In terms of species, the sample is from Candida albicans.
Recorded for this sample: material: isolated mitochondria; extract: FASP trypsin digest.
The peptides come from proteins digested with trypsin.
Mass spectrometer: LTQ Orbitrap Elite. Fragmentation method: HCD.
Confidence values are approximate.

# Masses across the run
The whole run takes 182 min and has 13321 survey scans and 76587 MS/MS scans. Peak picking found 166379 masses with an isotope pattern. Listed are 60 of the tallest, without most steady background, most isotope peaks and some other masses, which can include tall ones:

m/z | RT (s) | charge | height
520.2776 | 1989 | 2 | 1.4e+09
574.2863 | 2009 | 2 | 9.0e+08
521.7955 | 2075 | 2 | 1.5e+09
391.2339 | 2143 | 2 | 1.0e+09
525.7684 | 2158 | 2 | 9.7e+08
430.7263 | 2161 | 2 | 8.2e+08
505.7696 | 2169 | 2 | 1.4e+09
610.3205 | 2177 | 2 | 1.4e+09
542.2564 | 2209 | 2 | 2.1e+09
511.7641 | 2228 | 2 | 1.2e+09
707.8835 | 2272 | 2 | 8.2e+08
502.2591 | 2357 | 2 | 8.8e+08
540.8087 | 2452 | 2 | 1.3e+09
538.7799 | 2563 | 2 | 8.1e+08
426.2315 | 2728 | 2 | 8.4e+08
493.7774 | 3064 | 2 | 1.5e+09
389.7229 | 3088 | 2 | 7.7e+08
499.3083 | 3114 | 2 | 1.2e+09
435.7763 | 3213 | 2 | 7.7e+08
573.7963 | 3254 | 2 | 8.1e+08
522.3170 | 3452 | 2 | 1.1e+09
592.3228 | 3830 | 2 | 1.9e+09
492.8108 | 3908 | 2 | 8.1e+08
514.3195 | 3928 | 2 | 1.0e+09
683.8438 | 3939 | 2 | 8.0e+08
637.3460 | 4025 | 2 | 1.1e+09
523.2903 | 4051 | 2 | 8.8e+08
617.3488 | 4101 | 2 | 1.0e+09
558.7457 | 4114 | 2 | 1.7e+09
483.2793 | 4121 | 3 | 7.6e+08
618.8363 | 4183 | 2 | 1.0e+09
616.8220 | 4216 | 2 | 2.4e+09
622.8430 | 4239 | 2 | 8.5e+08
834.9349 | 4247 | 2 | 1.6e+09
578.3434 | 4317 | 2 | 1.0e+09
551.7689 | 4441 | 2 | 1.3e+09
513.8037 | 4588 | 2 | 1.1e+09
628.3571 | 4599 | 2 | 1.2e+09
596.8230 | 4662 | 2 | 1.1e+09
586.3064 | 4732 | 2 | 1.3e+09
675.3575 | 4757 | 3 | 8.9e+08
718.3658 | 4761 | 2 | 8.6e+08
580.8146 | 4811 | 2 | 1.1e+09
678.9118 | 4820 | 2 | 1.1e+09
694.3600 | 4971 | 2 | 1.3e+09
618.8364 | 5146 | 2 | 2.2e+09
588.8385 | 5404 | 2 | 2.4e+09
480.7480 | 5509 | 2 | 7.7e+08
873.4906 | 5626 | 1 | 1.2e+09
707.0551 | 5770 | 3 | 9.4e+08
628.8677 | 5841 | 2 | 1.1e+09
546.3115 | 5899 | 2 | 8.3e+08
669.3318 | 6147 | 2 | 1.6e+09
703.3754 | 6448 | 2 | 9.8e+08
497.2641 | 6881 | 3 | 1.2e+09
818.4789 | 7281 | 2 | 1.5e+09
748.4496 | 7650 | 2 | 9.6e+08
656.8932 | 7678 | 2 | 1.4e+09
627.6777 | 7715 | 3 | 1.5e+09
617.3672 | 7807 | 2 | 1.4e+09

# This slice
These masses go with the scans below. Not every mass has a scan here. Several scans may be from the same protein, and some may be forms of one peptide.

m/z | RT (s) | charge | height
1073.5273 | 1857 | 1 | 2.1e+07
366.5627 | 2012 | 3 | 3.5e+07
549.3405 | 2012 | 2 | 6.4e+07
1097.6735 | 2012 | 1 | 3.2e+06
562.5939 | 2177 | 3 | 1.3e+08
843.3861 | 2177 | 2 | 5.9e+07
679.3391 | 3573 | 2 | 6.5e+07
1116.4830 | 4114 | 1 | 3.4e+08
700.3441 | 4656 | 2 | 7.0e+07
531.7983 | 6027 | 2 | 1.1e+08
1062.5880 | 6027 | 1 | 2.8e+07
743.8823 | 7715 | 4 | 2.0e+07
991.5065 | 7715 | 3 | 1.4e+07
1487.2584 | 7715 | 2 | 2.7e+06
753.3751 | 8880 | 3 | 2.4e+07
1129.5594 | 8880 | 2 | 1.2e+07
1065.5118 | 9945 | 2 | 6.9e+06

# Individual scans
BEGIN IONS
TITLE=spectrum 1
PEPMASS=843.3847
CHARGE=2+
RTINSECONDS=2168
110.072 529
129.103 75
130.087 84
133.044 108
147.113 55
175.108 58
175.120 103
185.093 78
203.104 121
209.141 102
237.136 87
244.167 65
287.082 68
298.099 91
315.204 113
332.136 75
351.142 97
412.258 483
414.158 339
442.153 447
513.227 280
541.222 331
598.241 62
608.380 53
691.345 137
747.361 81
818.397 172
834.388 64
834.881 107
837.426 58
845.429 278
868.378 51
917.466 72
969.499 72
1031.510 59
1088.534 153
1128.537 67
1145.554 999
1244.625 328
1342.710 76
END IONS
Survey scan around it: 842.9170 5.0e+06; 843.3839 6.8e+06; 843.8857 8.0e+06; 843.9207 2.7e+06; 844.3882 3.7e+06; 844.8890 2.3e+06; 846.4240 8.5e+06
Possible identities: {"GSC(cam)HVGGNVAC(cam)NAGGLR": "99%"}
Protein: D-2-hydroxyglutarate dehydrogenase, mitochondrial (AIP2, A0A1D8PJK5)
Peak annotations:
imm H: 110.07
imm C(cam): 133.04
y1: 175.12
HV-CO internal: 209.14
HV internal: 237.14
b3-H2O: 287.08
C(cam)H internal: 298.10
a4: 414.16
b4: 442.15
a5: 513.23
b5: 541.22
b6: 598.24
y14^2+: 691.35
y7: 747.36
y8: 818.40
p-H2O^2+: 834.39
p-NH3^2+: 834.88
b9: 868.38
y9: 917.47
y10: 1031.51
y11: 1088.53
y12-NH3: 1128.54
y12: 1145.55
y13: 1244.63

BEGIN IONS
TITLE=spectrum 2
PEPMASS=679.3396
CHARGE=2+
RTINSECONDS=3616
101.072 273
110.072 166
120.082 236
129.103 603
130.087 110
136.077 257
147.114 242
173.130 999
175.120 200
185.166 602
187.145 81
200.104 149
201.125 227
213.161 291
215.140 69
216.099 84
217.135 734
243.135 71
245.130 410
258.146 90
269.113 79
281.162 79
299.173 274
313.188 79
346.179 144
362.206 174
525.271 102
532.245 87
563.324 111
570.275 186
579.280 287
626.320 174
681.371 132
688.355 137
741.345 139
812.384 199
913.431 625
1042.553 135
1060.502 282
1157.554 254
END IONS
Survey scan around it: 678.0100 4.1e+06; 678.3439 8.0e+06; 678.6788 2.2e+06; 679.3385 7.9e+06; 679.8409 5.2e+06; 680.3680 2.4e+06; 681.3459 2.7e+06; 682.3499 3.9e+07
Possible identities: {"TVPFTADTYSQK": "99%"}
Protein: D-2-hydroxyglutarate dehydrogenase, mitochondrial (AIP2, A0A1D8PJK5)
Peak annotations:
imm Q: 101.07
imm F: 120.08
y1-H2O: 129.10
y1-NH3: 130.09
imm Y: 136.08
y1: 147.11
a2: 173.13
b2: 201.13
SQ internal: 216.10
PF-CO internal: 217.14
PF internal: 245.13
y2-NH3: 258.15
PFT internal: 346.18
y3: 362.21
y4: 525.27
PFTAD internal: 532.25
y10-H2O^2+: 570.28
y10^2+: 579.28
y5: 626.32
y6: 741.35
y7: 812.38
y8: 913.43
y9: 1060.50
y10: 1157.55

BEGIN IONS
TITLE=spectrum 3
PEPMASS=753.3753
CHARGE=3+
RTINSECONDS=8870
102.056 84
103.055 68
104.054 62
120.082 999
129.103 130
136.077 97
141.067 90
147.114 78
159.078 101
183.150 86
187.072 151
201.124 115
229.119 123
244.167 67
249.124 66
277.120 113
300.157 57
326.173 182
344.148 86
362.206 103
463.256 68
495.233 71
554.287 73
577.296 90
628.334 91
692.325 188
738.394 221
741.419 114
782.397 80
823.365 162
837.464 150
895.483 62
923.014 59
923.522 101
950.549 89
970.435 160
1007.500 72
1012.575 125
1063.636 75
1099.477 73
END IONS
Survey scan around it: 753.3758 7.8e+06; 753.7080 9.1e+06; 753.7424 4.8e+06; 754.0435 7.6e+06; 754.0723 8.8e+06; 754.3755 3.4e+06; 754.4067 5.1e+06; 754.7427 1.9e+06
Possible identities: {"KELQEILSAFEFMDNTSQK": "99%"}
Protein: D-2-hydroxyglutarate dehydrogenase, mitochondrial (AIP2, A0A1D8PJK5)
Peak annotations:
imm E: 102.06
imm M: 104.05
imm F: 120.08
y1-H2O: 129.10
SA-H2O internal: 141.07
y1: 147.11
SA internal: 159.08
LS internal: 201.12
FE-CO internal: 249.12
FE internal: 277.12
y3: 362.21
y4: 463.26
y5: 577.30
b5: 628.33
y6: 692.33
b6: 741.42
y7: 823.37
b8-H2O: 923.52
y8: 970.44
b9: 1012.58
y9: 1099.48

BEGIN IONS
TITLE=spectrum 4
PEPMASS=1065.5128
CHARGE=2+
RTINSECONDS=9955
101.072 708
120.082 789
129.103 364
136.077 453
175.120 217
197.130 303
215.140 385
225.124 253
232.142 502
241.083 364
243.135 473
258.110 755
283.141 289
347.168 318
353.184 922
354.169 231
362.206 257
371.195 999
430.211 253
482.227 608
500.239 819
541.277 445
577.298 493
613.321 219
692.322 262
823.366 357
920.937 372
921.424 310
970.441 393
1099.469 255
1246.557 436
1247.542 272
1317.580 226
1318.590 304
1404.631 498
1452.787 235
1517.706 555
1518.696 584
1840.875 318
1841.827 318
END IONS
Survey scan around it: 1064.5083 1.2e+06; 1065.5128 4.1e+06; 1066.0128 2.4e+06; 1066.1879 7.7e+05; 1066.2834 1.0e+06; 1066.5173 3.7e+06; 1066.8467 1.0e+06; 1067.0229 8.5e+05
Relative to scan 3, the neutral mass is about 128.09 Da lighter. Recurring here: that scan's y3, y5, y6, y7, y8 and y9. Shifted by that mass: that scan's b5 to 500.24 (b4 here), b6 to 613.32 (b5 here).
Possible identities: {"ELQEILSAFEFMDNTSQK": "99%"}
Protein: D-2-hydroxyglutarate dehydrogenase, mitochondrial (AIP2, A0A1D8PJK5)
Peak annotations:
imm Q: 101.07
imm F: 120.08
y1-H2O: 129.10
a2: 215.14
b2-H2O: 225.12
b2: 243.14
QE internal: 258.11
b3-H2O: 353.18
b3-NH3: 354.17
y3: 362.21
b3: 371.20
b4-H2O: 482.23
b4: 500.24
y5: 577.30
b5: 613.32
y6: 692.32
y7: 823.37
y8: 970.44
y9: 1099.47
y10: 1246.56
y11: 1317.58
y11 isotope: 1318.59
y12: 1404.63
y13: 1517.71

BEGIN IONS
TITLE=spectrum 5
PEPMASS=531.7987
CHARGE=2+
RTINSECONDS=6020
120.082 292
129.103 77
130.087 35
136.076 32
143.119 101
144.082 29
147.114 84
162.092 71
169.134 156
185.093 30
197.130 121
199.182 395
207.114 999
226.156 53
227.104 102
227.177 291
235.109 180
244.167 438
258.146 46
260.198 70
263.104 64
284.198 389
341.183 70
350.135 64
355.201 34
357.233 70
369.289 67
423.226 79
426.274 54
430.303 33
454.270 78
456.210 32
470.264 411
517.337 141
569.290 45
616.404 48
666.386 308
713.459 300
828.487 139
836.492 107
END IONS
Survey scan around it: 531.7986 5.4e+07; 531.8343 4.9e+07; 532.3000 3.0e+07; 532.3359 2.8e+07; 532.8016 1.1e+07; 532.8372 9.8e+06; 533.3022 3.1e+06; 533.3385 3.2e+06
Possible identities: {"SFDPVSGILK": "99%"}
Protein: D-2-hydroxyglutarate dehydrogenase, mitochondrial (AIP2, A0A1D8PJK5)
Peak annotations:
imm F: 120.08
y1-H2O: 129.10
y1-NH3: 130.09
y1: 147.11
PV-CO internal: 169.13
PV internal: 197.13
a2: 207.11
b2: 235.11
SGI internal: 258.15
y2: 260.20
FD internal: 263.10
PVSG internal: 341.18
b3: 350.14
y7^2+: 357.23
y4: 430.30
PVSGI internal: 454.27
y5: 517.34
y6: 616.40
y7: 713.46
y8: 828.49
Probably mixed in: LLGIPVPEPK (2+), giving b2 227.18, y2 244.17, b3 284.20, y4 470.26, y6 666.39, y8 836.49

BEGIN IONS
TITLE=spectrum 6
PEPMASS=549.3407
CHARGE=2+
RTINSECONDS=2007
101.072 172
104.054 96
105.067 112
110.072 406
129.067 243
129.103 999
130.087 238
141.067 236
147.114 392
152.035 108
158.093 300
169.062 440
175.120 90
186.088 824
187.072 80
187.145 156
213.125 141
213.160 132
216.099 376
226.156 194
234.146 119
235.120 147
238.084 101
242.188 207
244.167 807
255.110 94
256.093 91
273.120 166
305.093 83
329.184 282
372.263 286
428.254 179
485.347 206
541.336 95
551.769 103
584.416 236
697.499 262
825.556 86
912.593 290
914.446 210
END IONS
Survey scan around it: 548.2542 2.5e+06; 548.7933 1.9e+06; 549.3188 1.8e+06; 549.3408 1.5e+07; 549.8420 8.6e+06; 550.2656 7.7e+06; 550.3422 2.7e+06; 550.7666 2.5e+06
Possible identities: {"GQSQLVLKPK": "99%"}
Protein: D-2-hydroxyglutarate dehydrogenase, mitochondrial (AIP2, A0A1D8PJK5)
Peak annotations:
imm Q: 101.07
y1-H2O: 129.10
y1-NH3: 130.09
y1: 147.11
a2: 158.09
b2-NH3: 169.06
b2: 186.09
LV internal: 213.16
QS internal: 216.10
y2-H2O: 226.16
LK internal: 242.19
y2: 244.17
b3-H2O: 255.11
b3-NH3: 256.09
b3: 273.12
SQL internal: 329.18
y3: 372.26
SQLV internal: 428.25
y4: 485.35
y5: 584.42
y6: 697.50
y7: 825.56
y8: 912.59

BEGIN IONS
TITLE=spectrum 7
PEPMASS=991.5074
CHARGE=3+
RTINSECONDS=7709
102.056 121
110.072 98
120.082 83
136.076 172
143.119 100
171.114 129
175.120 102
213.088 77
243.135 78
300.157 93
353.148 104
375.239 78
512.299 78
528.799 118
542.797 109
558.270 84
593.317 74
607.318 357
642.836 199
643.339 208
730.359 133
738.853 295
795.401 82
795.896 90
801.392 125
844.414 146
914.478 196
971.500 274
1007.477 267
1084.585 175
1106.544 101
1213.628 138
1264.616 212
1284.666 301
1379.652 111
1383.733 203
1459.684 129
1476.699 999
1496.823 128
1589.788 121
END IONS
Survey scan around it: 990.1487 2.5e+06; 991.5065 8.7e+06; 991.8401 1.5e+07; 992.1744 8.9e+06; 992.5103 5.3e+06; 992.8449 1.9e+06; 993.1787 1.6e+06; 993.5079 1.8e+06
Possible identities: {"YGSLHGSVLGLEAVLPDGTVYNSMHSLR": "99%"}
Protein: D-2-hydroxyglutarate dehydrogenase, mitochondrial (AIP2, A0A1D8PJK5)
Peak annotations:
imm E: 102.06
imm H: 110.07
imm Y: 136.08
LG-CO internal: 143.12
LG internal: 171.11
y1: 175.12
PD internal: 213.09
LE internal: 243.14
GLE internal: 300.16
y3: 375.24
y4: 512.30
b11^2+: 542.80
b5: 558.27
b12^2+: 607.32
b13^2+: 642.84
y5: 643.34
y13^2+: 738.85
y14^2+: 795.40
y14^2+ isotope: 795.90
b8: 801.39
y7: 844.41
b9: 914.48
b10: 971.50
y8: 1007.48
b11: 1084.59
y9: 1106.54
b12: 1213.63
y11: 1264.62
b13: 1284.67
y12: 1379.65
b14: 1383.73
y13-NH3: 1459.68
y13: 1476.70
b15: 1496.82
y14: 1589.79

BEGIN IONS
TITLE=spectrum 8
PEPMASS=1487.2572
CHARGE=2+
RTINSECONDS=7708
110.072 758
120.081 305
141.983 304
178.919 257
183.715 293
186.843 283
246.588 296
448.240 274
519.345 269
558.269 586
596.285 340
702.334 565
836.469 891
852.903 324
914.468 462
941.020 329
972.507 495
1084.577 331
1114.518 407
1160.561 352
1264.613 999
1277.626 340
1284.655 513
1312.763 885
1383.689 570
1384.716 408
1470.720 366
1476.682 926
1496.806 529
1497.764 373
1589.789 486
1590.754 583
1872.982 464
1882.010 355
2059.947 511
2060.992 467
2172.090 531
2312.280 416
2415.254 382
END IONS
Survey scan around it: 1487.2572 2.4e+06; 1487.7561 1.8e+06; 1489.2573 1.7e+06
Possible identities: {"YGSLHGSVLGLEAVLPDGTVYNSMHSLR with an M+1 precursor": "90%"}
Protein: D-2-hydroxyglutarate dehydrogenase, mitochondrial (AIP2, A0A1D8PJK5)
Peak annotations:
imm H: 110.07
b5: 558.27
b7: 702.33
b9: 914.47
b11: 1084.58
y11: 1264.61
b13: 1284.66
y13: 1476.68
b15: 1496.81
y14: 1589.79
y20: 2172.09
y23: 2415.25

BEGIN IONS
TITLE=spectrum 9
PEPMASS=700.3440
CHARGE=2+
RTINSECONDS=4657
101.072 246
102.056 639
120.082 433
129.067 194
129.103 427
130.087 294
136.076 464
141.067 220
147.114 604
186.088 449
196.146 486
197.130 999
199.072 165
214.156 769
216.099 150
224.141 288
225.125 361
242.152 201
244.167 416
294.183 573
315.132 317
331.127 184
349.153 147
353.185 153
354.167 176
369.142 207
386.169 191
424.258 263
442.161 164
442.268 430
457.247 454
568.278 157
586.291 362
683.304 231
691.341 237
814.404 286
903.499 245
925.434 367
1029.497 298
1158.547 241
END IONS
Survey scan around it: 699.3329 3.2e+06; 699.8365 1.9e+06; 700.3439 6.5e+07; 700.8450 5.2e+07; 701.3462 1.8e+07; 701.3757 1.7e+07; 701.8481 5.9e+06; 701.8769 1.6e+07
Possible identities: {"QLESQDIEYFK": "99%"}
Protein: D-2-hydroxyglutarate dehydrogenase, mitochondrial (AIP2, A0A1D8PJK5)
Peak annotations:
a1: 101.07
imm E: 102.06
imm F: 120.08
y1-H2O: 129.10
y1-NH3: 130.09
imm Y: 136.08
y1: 147.11
a2: 214.16
SQ internal: 216.10
b2-H2O: 224.14
b2-NH3: 225.13
b2: 242.15
y2: 294.18
SQD internal: 331.13
b3-H2O: 353.19
b3-NH3: 354.17
y3: 457.25
b5-H2O: 568.28
b5: 586.29
b6-H2O: 683.30
p-H2O^2+: 691.34
b7: 814.40
b8-H2O: 925.43
y8: 1029.50
y9: 1158.55

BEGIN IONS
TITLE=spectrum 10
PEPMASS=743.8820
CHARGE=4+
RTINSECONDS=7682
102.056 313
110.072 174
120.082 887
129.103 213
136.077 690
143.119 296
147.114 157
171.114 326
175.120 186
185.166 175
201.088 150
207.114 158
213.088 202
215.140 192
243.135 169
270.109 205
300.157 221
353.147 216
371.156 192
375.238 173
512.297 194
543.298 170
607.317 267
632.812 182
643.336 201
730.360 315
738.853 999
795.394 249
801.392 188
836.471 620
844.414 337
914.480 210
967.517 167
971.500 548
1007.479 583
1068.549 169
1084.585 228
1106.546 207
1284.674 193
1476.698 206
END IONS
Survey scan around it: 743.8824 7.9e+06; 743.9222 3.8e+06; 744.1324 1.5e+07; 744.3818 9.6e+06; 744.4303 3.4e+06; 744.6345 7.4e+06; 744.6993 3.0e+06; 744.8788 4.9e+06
Same neutral mass as scan 7, at another charge and at about the same time. The peaks in common include that scan's y4, y5, y7, y8, y9, y13, y13^2+ and y14^2+.
Possible identities: {"YGSLHGSVLGLEAVLPDGTVYNSMHSLR": "99%"}
Protein: D-2-hydroxyglutarate dehydrogenase, mitochondrial (AIP2, A0A1D8PJK5)
Peak annotations:
imm E: 102.06
imm H: 110.07
imm Y: 136.08
LG-CO internal: 143.12
LG internal: 171.11
y1: 175.12
EA internal: 201.09
PD internal: 213.09
LE-CO internal: 215.14
LE internal: 243.14
PDG internal: 270.11
GLE internal: 300.16
PDGT internal: 371.16
y3: 375.24
y4: 512.30
b12^2+: 607.32
y11^2+: 632.81
y5: 643.34
y13^2+: 738.85
y14^2+: 795.39
b8: 801.39
y7: 844.41
b9: 914.48
b10: 971.50
y8: 1007.48
b11: 1084.59
y9: 1106.55
b13: 1284.67
y13: 1476.70

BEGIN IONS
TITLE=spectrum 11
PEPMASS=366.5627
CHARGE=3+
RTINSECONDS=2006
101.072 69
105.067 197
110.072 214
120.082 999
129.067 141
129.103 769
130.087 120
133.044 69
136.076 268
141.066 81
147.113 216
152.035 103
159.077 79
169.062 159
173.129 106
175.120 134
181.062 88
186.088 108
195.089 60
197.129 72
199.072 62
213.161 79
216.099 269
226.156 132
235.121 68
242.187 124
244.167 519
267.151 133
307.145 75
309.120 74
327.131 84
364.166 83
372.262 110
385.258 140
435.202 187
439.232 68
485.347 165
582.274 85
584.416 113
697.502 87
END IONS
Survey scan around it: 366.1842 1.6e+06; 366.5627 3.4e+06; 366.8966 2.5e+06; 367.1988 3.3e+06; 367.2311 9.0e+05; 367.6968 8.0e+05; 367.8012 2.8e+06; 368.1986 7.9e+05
The same neutral mass as scan 6, in a different charge state and at about the same time. The peaks in common include that scan's b2, y1, y2, y3, y4, y5 and y6.
Possible identities: {"GQSQLVLKPK": "99%"}
Protein: D-2-hydroxyglutarate dehydrogenase, mitochondrial (AIP2, A0A1D8PJK5)
Peak annotations:
imm Q: 101.07
y1-H2O: 129.10
y1-NH3: 130.09
y1: 147.11
b2-NH3: 169.06
b2: 186.09
y2-H2O: 226.16
y2: 244.17
y3: 372.26
y4: 485.35
y5: 584.42
y6: 697.50

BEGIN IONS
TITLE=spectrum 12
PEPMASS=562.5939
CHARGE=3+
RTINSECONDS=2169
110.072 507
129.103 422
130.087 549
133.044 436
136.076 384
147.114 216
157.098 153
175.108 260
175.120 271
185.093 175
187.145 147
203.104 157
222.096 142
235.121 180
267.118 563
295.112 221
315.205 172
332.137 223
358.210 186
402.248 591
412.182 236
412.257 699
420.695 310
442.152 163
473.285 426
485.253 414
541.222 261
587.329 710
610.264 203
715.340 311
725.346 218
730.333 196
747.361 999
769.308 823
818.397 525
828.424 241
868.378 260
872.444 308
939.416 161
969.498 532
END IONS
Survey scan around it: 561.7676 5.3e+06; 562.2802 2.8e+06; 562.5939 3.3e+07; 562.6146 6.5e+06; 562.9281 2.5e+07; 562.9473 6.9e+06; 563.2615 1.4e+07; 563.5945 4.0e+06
Same neutral mass as scan 1, at another charge and at about the same time. Recurring here: that scan's b4, b5, b9, y1, y7 and y8.
Possible identities: {"GSC(cam)HVGGNVAC(cam)NAGGLR": "99%"}
Protein: D-2-hydroxyglutarate dehydrogenase, mitochondrial (AIP2, A0A1D8PJK5)
Peak annotations:
imm H: 110.07
VG-CO internal: 129.10
imm C(cam): 133.04
VG internal: 157.10
y1: 175.12
y4: 402.25
b4: 442.15
y5: 473.29
b5: 541.22
y6: 587.33
y7-NH3: 730.33
y7: 747.36
b8: 769.31
y8: 818.40
b9: 868.38
b10: 939.42

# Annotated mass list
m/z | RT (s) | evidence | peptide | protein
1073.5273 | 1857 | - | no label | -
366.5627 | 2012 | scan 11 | GQSQLVLKPK | AIP2
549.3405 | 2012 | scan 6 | GQSQLVLKPK | AIP2
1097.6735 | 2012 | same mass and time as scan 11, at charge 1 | GQSQLVLKPK | AIP2
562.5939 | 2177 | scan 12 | GSC(cam)HVGGNVAC(cam)NAGGLR | AIP2
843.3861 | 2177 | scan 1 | GSC(cam)HVGGNVAC(cam)NAGGLR | AIP2
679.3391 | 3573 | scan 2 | TVPFTADTYSQK | AIP2
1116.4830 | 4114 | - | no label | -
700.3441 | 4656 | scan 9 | QLESQDIEYFK | AIP2
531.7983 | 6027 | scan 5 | SFDPVSGILK | AIP2
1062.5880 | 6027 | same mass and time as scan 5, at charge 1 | SFDPVSGILK | AIP2
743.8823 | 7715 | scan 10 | YGSLHGSVLGLEAVLPDGTVYNSMHSLR | AIP2
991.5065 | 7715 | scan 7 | YGSLHGSVLGLEAVLPDGTVYNSMHSLR | AIP2
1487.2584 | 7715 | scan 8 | YGSLHGSVLGLEAVLPDGTVYNSMHSLR with an M+1 precursor | AIP2
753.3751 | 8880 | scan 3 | KELQEILSAFEFMDNTSQK | AIP2
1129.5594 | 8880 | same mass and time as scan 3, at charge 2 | KELQEILSAFEFMDNTSQK | AIP2
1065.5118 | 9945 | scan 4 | ELQEILSAFEFMDNTSQK | AIP2

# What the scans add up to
- Scans 1, 2, 3, 4, 5, 6, 7, 8, 9, 10, 11 and 12: 8 peptides of D-2-hydroxyglutarate dehydrogenase, mitochondrial (AIP2, A0A1D8PJK5). These scans cover residues 37-48, 57-67, 95-104, 155-164, 193-209, 213-240 and 298-316 of its 527 residues.